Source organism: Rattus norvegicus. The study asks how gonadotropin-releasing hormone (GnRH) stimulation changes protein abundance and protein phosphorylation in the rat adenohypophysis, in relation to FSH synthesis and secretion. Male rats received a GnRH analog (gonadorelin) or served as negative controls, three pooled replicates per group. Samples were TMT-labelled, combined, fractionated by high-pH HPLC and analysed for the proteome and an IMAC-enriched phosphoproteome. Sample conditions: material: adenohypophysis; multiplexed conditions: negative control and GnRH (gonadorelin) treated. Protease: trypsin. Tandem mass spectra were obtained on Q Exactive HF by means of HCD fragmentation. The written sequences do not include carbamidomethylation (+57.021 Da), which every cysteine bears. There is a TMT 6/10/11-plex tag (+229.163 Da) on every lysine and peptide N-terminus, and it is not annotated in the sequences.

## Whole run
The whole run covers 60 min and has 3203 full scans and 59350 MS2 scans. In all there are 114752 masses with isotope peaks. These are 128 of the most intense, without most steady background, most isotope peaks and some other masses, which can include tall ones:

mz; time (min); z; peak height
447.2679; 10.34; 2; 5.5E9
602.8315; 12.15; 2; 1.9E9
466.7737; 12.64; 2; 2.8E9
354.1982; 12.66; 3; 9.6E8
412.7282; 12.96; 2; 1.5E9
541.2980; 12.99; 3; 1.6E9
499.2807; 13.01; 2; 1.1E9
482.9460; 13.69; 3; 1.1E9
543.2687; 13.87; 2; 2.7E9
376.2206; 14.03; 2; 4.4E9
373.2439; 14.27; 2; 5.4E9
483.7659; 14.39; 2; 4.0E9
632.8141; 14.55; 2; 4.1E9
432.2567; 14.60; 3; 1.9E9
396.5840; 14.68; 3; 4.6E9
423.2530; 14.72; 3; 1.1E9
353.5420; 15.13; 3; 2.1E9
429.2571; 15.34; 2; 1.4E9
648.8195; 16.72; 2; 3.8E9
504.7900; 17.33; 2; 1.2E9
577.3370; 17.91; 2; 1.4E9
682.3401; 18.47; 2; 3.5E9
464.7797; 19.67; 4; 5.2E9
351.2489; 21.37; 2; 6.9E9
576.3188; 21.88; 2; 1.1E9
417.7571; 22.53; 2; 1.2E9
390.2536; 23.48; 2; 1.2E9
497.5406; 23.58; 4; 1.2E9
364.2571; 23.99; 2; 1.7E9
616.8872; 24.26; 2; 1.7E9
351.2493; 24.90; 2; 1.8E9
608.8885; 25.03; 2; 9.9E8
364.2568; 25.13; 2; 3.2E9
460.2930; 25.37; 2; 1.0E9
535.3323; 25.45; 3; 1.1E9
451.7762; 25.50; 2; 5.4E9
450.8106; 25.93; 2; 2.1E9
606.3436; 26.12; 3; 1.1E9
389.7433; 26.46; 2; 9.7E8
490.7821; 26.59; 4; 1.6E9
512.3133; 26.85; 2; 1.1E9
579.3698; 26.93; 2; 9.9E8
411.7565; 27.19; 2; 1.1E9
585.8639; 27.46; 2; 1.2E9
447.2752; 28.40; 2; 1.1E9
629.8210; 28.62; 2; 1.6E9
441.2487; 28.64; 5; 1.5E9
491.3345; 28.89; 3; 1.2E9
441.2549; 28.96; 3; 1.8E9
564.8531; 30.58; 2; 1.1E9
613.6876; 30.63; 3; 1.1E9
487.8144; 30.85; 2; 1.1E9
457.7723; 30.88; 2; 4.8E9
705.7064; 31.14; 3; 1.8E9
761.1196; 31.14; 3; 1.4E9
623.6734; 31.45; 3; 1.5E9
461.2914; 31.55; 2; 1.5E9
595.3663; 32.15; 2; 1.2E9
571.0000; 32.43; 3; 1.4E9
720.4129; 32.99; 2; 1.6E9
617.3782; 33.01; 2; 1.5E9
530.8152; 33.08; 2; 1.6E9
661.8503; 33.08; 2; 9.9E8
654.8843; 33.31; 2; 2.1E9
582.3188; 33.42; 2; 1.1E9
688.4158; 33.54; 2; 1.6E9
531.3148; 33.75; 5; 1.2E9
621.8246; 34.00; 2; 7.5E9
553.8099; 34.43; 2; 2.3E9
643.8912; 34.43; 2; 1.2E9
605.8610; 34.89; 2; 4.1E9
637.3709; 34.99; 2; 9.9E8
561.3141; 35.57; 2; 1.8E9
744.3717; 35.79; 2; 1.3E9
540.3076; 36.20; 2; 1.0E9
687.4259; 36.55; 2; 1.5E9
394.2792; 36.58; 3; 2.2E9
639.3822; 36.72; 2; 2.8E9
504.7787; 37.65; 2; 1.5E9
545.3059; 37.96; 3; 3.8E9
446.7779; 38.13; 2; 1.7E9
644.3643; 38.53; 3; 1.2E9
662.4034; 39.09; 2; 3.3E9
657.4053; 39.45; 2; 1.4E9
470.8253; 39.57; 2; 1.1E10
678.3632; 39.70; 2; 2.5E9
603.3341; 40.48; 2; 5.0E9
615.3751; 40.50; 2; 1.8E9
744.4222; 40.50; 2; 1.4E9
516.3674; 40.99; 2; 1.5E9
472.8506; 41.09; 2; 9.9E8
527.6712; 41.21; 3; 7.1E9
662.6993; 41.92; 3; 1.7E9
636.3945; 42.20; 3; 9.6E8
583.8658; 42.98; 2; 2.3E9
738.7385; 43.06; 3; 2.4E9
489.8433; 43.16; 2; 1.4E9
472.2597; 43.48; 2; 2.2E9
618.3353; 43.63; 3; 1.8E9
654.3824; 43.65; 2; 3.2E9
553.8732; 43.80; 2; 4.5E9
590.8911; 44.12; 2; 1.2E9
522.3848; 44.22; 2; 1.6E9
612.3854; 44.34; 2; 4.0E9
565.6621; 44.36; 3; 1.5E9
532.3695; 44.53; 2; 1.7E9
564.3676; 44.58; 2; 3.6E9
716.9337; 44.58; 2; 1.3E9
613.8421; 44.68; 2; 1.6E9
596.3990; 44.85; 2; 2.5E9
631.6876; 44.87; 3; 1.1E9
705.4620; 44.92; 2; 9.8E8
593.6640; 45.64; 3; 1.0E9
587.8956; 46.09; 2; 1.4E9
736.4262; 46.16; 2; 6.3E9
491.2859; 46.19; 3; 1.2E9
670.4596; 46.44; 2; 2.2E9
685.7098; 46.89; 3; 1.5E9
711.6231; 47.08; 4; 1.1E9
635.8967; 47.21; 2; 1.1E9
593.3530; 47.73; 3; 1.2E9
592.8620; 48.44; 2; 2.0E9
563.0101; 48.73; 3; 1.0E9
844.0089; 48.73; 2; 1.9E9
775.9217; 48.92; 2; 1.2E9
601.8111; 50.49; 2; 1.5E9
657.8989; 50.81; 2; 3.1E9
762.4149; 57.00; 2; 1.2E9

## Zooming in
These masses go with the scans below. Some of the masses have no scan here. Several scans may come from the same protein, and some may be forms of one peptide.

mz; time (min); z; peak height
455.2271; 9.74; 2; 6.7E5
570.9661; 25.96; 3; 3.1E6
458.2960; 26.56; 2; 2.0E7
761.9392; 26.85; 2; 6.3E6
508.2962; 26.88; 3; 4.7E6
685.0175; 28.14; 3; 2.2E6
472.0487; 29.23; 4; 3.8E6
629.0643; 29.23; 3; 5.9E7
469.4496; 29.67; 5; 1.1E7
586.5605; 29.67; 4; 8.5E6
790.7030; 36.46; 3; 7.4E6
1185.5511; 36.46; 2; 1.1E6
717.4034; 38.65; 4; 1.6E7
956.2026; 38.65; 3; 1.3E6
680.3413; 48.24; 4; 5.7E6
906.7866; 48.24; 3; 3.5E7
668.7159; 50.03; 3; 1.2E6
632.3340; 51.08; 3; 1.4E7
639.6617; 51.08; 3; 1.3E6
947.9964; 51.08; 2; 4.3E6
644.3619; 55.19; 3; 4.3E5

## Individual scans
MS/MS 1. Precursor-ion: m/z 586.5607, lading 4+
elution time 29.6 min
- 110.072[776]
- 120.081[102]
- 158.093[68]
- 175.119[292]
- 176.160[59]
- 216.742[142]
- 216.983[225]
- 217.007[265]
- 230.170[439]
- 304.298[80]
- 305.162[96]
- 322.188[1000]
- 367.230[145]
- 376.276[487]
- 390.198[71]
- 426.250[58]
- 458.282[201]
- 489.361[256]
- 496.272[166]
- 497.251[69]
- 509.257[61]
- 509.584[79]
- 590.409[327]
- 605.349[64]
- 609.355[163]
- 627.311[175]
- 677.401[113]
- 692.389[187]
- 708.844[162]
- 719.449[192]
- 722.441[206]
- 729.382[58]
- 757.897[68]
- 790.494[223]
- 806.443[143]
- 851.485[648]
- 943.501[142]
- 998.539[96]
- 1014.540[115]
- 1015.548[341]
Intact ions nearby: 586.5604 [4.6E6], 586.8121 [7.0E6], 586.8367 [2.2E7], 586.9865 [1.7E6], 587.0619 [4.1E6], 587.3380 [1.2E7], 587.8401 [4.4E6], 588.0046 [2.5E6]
Call: LN[+0.9840]FSHGTHEYHAETIK (0.98)
From: Pyruvate kinase PKM (Pkm, P11980)
Marked peaks:
110.072 imm H
120.081 imm F
230.170 whole tag
376.276 y1
458.282 b2
489.361 y2
590.409 y3
605.349 b3
627.311 b9(2+)
692.389 b4
708.844 b10(2+)
719.449 y4
729.382 y10(2+)
757.897 y11(2+)
790.494 y5

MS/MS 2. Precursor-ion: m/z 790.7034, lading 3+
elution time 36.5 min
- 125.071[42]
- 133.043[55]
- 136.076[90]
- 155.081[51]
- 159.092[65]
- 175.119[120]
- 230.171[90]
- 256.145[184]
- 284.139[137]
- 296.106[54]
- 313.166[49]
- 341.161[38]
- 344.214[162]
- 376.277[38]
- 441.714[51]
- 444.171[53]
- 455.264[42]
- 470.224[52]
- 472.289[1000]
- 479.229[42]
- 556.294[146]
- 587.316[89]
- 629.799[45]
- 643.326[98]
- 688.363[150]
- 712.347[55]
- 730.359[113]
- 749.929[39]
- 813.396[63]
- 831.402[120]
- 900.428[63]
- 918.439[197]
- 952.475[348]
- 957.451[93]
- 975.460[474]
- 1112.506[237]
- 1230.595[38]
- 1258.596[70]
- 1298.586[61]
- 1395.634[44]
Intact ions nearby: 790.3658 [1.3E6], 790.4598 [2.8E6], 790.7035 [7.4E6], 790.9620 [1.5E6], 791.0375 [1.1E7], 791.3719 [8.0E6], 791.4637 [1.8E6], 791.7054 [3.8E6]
Call: NPDSSTSGPWCYTTDPTVR (0.99)
From: Prothrombin (F2, P18292)
Marked peaks:
133.043 imm C(cam)
136.076 imm Y
155.081 int(GP)
159.092 imm W
175.119 y1
230.171 whole tag
256.145 int(PW-28)
284.139 int(PW)
341.161 int(GPW)
344.214 b1
444.171 int(PWC)
455.264 y4-17
472.289 y4
556.294 b3
587.316 y5
643.326 b4
688.363 y6
712.347 b5-18
730.359 b5
813.396 b6-18
831.402 b6
900.428 b7-18
918.439 b7
952.475 y8
957.451 b8-18
975.460 b8
1112.506 y9
1230.595 a10
1258.596 b10
1298.586 y10
1395.634 y11

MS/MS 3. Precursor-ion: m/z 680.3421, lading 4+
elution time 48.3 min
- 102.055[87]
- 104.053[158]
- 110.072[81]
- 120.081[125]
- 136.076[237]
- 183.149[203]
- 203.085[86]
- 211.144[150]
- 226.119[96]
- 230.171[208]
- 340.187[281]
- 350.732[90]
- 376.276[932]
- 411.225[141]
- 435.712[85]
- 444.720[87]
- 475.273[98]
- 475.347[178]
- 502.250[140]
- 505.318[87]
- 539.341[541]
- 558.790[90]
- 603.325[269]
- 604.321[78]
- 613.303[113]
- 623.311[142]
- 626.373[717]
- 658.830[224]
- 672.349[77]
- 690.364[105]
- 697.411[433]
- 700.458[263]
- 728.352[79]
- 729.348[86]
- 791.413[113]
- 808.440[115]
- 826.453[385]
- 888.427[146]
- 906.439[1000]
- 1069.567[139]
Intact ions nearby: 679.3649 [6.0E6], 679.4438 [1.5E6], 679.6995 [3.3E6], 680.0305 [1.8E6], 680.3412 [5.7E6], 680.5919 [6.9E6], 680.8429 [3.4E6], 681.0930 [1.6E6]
Call: ASSQSTDPLEAMAMGSVEASYK (0.99)
From: Pyruvate kinase PKM (Pkm, P11980)
Marked peaks:
102.055 imm E
104.053 imm M
136.076 imm Y
183.149 int(PL-28)
203.085 int(AM)
211.144 int(PL)
230.171 whole tag
340.187 int(PLE)
376.276 y1
411.225 int(PLEA)
475.273 b3
539.341 y2
603.325 b4
613.303 int(PLEAMA)
626.373 y3
672.349 b5-18
690.364 b5
697.411 y4
791.413 b6
808.440 y5-18
826.453 y5
888.427 b7-18
906.439 b7
1069.567 y8

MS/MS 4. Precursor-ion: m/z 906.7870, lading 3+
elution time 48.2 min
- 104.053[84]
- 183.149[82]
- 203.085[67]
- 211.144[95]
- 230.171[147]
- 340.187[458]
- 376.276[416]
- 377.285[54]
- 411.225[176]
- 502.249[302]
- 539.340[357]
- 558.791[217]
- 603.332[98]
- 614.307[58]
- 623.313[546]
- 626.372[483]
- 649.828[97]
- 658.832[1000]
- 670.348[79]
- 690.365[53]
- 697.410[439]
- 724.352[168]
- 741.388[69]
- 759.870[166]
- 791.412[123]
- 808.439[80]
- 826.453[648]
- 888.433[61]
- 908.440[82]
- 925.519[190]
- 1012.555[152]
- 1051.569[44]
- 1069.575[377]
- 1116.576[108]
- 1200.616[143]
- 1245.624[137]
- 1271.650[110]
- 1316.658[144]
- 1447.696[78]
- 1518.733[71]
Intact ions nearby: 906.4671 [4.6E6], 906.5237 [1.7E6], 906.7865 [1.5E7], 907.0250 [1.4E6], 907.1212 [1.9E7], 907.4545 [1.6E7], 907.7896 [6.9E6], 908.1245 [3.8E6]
Same neutral mass as scan 3, in a different charge state and at about the same time. The peaks in common include that scan's b5, b6, y1, y2, y3, y4, y5 and y8.
Call: ASSQSTDPLEAMAMGSVEASYK (0.99)
From: Pyruvate kinase PKM (Pkm, P11980)
Marked peaks:
104.053 imm M
183.149 int(PL-28)
203.085 int(AM)
211.144 int(PL)
230.171 whole tag
340.187 int(PLE)
376.276 y1
411.225 int(PLEA)
539.340 y2
603.332 b4
626.372 y3
690.365 b5
697.410 y4
791.412 b6
808.439 y5-18
826.453 y5
888.433 b7-18
925.519 y6
1012.555 y7
1051.569 y8-18
1069.575 y8
1116.576 b9
1200.616 y9
1245.624 b10
1271.650 y10
1316.658 b11
1447.696 b12
1518.733 b13

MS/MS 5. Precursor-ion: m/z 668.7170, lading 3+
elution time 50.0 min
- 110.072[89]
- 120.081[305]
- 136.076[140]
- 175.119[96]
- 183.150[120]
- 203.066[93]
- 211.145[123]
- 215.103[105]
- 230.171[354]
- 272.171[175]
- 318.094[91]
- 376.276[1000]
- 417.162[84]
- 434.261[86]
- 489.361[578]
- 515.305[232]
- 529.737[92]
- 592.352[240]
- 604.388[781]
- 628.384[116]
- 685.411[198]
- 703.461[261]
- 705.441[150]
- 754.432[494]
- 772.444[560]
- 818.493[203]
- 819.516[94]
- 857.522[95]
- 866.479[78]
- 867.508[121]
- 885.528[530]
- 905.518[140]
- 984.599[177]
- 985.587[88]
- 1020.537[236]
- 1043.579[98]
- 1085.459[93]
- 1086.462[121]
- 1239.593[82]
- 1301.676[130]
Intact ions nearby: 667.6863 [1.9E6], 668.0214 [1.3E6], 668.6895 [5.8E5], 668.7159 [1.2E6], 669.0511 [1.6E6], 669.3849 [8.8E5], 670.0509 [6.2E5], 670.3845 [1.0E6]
Call: GIDLGSLVDSDVDLK (0.99)
From: Sterol regulatory element-binding protein 2 (Srebf2, Q3T1I5)
Marked peaks:
203.066 int(DS)
215.103 int(VD)
230.171 whole tag
318.094 int(DSD)
376.276 y1
417.162 int(VDSD)
489.361 y2
515.305 b3
604.388 y3
628.384 b4
685.411 b5
703.461 y4
754.432 b6-18
772.444 b6
818.493 y5
867.508 b7-18
885.528 b7
905.518 y6
984.599 b8
1020.537 y7
1301.676 b11

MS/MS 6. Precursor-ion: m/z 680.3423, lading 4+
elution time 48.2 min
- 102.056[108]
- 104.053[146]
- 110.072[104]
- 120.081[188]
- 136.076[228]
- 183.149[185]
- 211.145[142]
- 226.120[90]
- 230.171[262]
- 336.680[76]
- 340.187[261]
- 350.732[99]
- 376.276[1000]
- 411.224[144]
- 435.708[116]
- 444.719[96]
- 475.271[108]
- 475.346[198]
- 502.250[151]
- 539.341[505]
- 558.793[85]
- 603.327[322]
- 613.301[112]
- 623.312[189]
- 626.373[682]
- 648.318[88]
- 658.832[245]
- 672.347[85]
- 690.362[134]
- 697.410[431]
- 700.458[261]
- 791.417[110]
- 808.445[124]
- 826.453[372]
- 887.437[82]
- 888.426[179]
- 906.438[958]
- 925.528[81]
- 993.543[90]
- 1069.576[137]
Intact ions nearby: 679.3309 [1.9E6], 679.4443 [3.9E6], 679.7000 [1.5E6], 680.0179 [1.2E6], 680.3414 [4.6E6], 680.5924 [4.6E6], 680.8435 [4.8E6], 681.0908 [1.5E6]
Same precursor as scan 3 and at about the same time. Shared peaks include scan 3's b6, b7, y1, y2, y3, y4, y5 and y8.
Call: ASSQSTDPLEAMAMGSVEASYK (0.99)
From: Pyruvate kinase PKM (Pkm, P11980)
Marked peaks:
102.056 imm E
104.053 imm M
136.076 imm Y
183.149 int(PL-28)
211.145 int(PL)
230.171 whole tag
340.187 int(PLE)
376.276 y1
411.224 int(PLEA)
475.271 b3
539.341 y2
603.327 b4
613.301 int(PLEAMA)
626.373 y3
672.347 b5-18
690.362 b5
697.410 y4
791.417 b6
808.445 y5-18
826.453 y5
888.426 b7-18
906.438 b7
925.528 y6
1069.576 y8

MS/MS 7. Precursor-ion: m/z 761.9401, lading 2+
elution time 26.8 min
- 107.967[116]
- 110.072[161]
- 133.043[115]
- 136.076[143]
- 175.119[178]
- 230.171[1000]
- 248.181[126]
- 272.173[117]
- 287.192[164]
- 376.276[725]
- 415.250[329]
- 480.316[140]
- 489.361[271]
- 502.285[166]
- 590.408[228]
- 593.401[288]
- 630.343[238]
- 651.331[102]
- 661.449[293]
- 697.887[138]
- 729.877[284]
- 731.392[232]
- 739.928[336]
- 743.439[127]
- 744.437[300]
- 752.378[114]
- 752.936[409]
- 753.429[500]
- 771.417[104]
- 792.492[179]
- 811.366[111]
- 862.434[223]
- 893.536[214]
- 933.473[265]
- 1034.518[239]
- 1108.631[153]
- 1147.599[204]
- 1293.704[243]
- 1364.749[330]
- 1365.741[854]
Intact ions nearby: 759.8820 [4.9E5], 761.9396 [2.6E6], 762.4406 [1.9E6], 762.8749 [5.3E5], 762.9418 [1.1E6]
Call: GQSQTMATLK (0.99)
From: Canopy 4 homolog (Zebrafish) (Cnpy4, B1WC84)
Marked peaks:
230.171 whole tag
287.192 b1
376.276 y1
415.250 b2
489.361 y2
502.285 b3
590.408 y3
630.343 b4
661.449 y4
731.392 b5
752.936 p-18(2+)
753.429 p-17(2+)
792.492 y5
862.434 b6
893.536 y6
933.473 b7
1034.518 b8
1108.631 y8
1147.599 b9

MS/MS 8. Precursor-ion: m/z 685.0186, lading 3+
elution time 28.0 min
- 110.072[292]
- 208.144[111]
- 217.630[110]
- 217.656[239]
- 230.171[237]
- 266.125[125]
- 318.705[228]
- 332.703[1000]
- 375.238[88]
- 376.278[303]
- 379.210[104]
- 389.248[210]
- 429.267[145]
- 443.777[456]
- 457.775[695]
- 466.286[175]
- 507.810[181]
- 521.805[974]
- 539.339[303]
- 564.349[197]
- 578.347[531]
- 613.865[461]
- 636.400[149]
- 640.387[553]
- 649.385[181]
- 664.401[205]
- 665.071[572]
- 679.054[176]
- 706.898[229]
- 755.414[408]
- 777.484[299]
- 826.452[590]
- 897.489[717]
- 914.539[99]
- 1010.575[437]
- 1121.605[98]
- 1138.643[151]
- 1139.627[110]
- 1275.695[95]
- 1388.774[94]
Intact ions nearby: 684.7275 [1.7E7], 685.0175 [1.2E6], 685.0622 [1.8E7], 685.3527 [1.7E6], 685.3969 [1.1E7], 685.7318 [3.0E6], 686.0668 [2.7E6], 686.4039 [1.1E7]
Call: AQSLCGPEHSAVPDSLR (0.60)
From: Sterol regulatory element-binding protein 2 (Srebf2, Q3T1I5), if the peptide is right
Marked peaks:
110.072 imm H
230.171 whole tag
375.238 y3
379.210 y7(2+)
429.267 b2
826.452 y8-18

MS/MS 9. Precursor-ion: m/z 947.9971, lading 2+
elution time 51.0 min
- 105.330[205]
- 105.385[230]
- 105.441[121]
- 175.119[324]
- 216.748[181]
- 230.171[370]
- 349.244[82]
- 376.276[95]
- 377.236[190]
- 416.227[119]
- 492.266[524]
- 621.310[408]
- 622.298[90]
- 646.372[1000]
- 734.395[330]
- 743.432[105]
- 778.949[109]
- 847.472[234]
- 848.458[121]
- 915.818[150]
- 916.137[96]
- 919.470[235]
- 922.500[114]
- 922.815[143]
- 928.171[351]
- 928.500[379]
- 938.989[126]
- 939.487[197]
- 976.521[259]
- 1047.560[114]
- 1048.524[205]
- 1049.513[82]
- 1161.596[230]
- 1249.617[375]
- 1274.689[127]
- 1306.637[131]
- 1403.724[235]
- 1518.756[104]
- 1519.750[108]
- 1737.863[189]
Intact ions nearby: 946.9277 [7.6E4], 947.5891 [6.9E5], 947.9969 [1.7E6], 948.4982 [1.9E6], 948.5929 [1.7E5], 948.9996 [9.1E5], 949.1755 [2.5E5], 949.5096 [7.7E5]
Call: FDEILEASDGIMVAR (0.99)
From: Pyruvate kinase PKM (Pkm, P11980)
Marked peaks:
175.119 y1
230.171 whole tag
349.244 a1
377.236 b1
492.266 b2
621.310 b3
646.372 y6
734.395 b4
847.472 b5
919.470 y9
938.989 p-18(2+)
939.487 p-17(2+)
976.521 b6
1047.560 b7
1161.596 y11
1249.617 b9
1274.689 y12
1306.637 b10
1403.724 y13
1518.756 y14
1519.750 y14 iso1

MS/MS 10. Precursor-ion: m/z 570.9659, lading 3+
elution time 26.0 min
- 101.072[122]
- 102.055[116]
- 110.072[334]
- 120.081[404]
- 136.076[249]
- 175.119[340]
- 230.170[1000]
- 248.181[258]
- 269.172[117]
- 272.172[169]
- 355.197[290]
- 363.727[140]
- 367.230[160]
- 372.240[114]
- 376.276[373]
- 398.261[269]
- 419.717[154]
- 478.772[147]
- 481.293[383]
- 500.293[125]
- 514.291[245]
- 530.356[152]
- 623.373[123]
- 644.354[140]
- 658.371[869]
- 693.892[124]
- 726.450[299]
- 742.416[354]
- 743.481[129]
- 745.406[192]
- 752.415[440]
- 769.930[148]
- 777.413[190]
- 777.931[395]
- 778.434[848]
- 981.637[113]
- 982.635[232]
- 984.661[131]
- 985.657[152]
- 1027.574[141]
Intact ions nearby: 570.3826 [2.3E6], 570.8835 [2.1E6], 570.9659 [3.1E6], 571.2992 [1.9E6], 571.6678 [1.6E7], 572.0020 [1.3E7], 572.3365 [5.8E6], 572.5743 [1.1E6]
Call: LGHGDEQTCLVPR (0.99)
From: Inhibitor of Bruton tyrosine kinase (Ibtk, A0A8I5ZUJ7)
Marked peaks:
101.072 imm Q
102.055 imm E
110.072 imm H
175.119 y1
230.170 whole tag
269.172 b3(2+)
272.172 y2
355.197 b5(2+)
419.717 b6(2+)
644.354 y5
745.406 y6

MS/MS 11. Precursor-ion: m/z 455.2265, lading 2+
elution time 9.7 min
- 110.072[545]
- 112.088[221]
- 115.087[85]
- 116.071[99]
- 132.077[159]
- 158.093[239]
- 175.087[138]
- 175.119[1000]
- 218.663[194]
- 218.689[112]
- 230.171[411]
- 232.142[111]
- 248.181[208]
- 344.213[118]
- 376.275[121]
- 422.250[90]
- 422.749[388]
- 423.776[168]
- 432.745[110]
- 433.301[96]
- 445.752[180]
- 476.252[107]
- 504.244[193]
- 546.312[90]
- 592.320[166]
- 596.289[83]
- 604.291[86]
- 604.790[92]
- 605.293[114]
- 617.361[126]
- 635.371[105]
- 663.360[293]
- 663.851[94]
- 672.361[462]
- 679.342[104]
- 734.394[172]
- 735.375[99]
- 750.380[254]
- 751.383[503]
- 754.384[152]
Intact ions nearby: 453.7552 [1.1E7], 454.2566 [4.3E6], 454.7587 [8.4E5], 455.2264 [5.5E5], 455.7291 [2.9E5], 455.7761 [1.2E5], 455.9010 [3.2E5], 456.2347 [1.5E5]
Call: no confident match

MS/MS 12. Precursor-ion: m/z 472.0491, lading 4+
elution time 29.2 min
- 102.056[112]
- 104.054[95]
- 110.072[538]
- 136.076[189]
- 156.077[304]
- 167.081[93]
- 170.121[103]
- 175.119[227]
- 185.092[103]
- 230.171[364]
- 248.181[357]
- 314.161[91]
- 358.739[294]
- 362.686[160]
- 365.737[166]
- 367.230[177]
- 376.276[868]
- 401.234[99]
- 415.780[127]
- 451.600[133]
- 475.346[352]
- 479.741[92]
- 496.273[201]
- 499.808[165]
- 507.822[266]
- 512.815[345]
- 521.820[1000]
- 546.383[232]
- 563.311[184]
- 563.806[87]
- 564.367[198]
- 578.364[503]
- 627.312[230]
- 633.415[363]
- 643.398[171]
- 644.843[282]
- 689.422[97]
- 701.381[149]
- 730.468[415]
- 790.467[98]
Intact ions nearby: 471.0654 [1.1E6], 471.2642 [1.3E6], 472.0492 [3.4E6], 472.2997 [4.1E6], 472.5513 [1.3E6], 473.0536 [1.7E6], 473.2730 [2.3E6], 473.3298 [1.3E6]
Call: EKPQTLPSAVK (0.99)
From: Nuclear inhibitor of protein phosphatase 1 (Ppp1r8, A0A0G2JWS4)
Marked peaks:
102.056 imm E
167.081 int(PS-18)
185.092 int(PS)
230.171 whole tag
358.739 b2(2+)
365.737 y5(2+)
376.276 y1
475.346 y2
512.815 b5-18(2+)
521.820 b5(2+)
546.383 y3
578.364 b6(2+)
633.415 y4
730.468 y5

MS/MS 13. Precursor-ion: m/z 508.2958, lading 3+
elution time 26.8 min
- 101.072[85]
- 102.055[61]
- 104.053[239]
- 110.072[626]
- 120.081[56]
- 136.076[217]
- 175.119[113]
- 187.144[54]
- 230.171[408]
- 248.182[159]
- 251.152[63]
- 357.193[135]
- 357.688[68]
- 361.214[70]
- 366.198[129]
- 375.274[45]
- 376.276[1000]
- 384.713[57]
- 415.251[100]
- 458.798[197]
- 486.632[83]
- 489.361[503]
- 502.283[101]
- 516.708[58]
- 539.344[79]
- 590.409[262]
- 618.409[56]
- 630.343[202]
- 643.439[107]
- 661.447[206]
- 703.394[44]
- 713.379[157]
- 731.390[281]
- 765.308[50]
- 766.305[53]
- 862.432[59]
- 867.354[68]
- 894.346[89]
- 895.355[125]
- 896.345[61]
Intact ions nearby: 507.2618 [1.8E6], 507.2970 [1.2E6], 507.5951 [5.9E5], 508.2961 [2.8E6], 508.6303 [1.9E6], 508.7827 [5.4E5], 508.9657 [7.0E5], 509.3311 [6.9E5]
The same neutral mass as scan 7, in a different charge state and at about the same time. Recurring here: that scan's b3, b4, b5, b6, y1, y2, y3 and y4.
Call: GQSQTMATLK (0.99)
From: Canopy 4 homolog (Zebrafish) (Cnpy4, B1WC84)
Marked peaks:
101.072 imm Q
104.053 imm M
230.171 whole tag
376.276 y1
415.251 b2
489.361 y2
502.283 b3
590.409 y3
630.343 b4
643.439 y4-18
661.447 y4
703.394 a5
713.379 b5-18
731.390 b5
862.432 b6

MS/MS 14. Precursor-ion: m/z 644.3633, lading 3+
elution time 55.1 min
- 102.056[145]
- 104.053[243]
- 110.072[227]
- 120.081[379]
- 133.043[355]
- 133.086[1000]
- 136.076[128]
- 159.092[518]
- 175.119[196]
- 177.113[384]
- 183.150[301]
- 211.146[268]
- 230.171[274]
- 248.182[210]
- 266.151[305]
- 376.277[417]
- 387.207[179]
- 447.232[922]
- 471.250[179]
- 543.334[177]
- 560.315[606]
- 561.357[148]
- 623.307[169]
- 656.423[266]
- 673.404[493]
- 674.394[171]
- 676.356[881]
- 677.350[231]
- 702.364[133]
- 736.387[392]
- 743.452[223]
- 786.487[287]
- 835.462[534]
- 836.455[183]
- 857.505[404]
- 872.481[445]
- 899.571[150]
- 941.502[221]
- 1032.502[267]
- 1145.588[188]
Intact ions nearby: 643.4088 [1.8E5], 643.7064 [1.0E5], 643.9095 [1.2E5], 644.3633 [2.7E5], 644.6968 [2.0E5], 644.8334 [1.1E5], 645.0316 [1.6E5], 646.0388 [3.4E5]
Call: LDSMPVCLLLLGTNR (0.99)
From: Vacuolar fusion protein MON1 homolog (Mon1b, A0A8I6G3S1)
Marked peaks:
104.053 imm M
133.043 imm C(cam)
175.119 y1
230.171 whole tag
387.207 int(CLL)
447.232 y4
560.315 y5
673.404 y6
676.356 b4
786.487 y7
872.481 b6
899.571 y8
1032.502 b7
1145.588 b8

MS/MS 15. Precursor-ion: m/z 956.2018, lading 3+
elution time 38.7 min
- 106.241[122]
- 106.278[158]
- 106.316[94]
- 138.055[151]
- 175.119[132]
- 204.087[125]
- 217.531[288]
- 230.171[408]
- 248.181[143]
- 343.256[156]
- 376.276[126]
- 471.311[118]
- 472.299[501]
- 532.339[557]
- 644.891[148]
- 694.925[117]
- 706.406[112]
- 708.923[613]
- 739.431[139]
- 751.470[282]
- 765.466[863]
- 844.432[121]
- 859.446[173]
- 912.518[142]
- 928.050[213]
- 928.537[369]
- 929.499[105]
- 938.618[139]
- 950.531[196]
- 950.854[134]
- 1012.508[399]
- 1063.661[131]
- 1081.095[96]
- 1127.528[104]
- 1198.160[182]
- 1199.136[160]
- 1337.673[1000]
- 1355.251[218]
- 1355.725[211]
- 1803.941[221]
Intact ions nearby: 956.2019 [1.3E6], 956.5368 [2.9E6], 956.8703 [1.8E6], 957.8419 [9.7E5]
Call: LEPHKPQQIPIDSTVSFGASTR (0.90)
From: Nuclear inhibitor of protein phosphatase 1 (Ppp1r8, A0A0G2JWS4)
Marked peaks:
175.119 y1
230.171 whole tag
343.256 b1
472.299 b2
532.339 b5(2+)
644.891 b7(2+)
706.406 b4
708.923 b8(2+)
765.466 b9(2+)
928.050 b12(2+)
950.531 p-17(3+)
1012.508 y10
1063.661 b5
1081.095 y18(2+)
1127.528 y11
1198.160 y20(2+)
1337.673 y13
1803.941 y17

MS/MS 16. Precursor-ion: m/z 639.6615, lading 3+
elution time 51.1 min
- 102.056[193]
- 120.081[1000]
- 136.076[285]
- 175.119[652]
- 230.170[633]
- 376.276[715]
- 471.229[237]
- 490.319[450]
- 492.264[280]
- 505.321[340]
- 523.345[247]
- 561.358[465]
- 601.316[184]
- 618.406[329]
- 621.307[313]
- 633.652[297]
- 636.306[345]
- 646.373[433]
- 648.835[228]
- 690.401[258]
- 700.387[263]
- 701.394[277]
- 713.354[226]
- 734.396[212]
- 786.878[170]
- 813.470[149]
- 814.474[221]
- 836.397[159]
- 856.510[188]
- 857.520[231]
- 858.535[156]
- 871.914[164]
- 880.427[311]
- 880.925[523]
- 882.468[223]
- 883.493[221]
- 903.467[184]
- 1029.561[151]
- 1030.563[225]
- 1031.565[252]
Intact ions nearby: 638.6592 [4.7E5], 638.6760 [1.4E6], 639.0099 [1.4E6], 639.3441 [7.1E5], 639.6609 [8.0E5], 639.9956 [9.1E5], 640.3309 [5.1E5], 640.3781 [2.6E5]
Call: FDEILEASDGIMVAR + a sodium ion in place of a proton (+21.982 Da) (site open) (0.35)
From: Pyruvate kinase PKM (Pkm, P11980), if the peptide is right
Marked peaks:
102.056 imm E
120.081 imm F
175.119 y1
230.170 whole tag
471.229 y9(2+)
492.264 b2
621.307 b3
633.652 p-18(3+)
646.373 y6
648.835 y12(2+)
713.354 y13(2+)
734.396 b4
1029.561 b7-18

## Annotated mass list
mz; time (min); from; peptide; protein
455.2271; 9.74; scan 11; no label; -
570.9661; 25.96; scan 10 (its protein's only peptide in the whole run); LGHGDEQTCLVPR; Ibtk (rests on one peptide)
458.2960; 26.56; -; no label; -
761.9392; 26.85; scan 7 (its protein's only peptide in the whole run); GQSQTMATLK; Cnpy4 (rests on one peptide)
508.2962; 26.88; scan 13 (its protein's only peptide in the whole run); GQSQTMATLK; Cnpy4 (rests on one peptide)
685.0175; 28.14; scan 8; AQSLCGPEHSAVPDSLR (uncertain); Srebf2, if the peptide is right
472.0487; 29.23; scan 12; EKPQTLPSAVK; Ppp1r8
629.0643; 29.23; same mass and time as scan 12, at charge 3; EKPQTLPSAVK; Ppp1r8
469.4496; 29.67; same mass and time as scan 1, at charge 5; LN[+0.9840]FSHGTHEYHAETIK; Pkm
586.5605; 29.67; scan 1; LN[+0.9840]FSHGTHEYHAETIK; Pkm
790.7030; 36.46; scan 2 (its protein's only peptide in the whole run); NPDSSTSGPWCYTTDPTVR; F2 (rests on one peptide)
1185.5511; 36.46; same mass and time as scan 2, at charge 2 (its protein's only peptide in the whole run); NPDSSTSGPWCYTTDPTVR; F2 (rests on one peptide)
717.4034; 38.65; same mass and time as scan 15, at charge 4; LEPHKPQQIPIDSTVSFGASTR; Ppp1r8
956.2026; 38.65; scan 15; LEPHKPQQIPIDSTVSFGASTR; Ppp1r8
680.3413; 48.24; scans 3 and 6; ASSQSTDPLEAMAMGSVEASYK; Pkm
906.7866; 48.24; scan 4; ASSQSTDPLEAMAMGSVEASYK; Pkm
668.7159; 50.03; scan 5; GIDLGSLVDSDVDLK; Srebf2
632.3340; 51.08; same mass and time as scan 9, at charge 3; FDEILEASDGIMVAR; Pkm
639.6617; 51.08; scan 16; FDEILEASDGIMVAR, carrying a sodium ion in place of a proton (+21.982 Da) at an undetermined site (only a guess); Pkm, if the peptide is right
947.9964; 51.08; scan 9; FDEILEASDGIMVAR; Pkm
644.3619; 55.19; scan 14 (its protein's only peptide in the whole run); LDSMPVCLLLLGTNR; Mon1b (rests on one peptide)

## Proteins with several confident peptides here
- Scans 1, 3, 4, 6 and 9: 3 peptides of Pyruvate kinase PKM (Pkm, P11980). These scans cover residues 74-89, 280-294 and 401-422 of its 531 residues. Scan 16 may belong here too.
- Scans 12 and 15: 2 peptides of Nuclear inhibitor of protein phosphatase 1 (Ppp1r8, A0A0G2JWS4). These scans cover residues 101-122 and 128-138 of its 351 residues.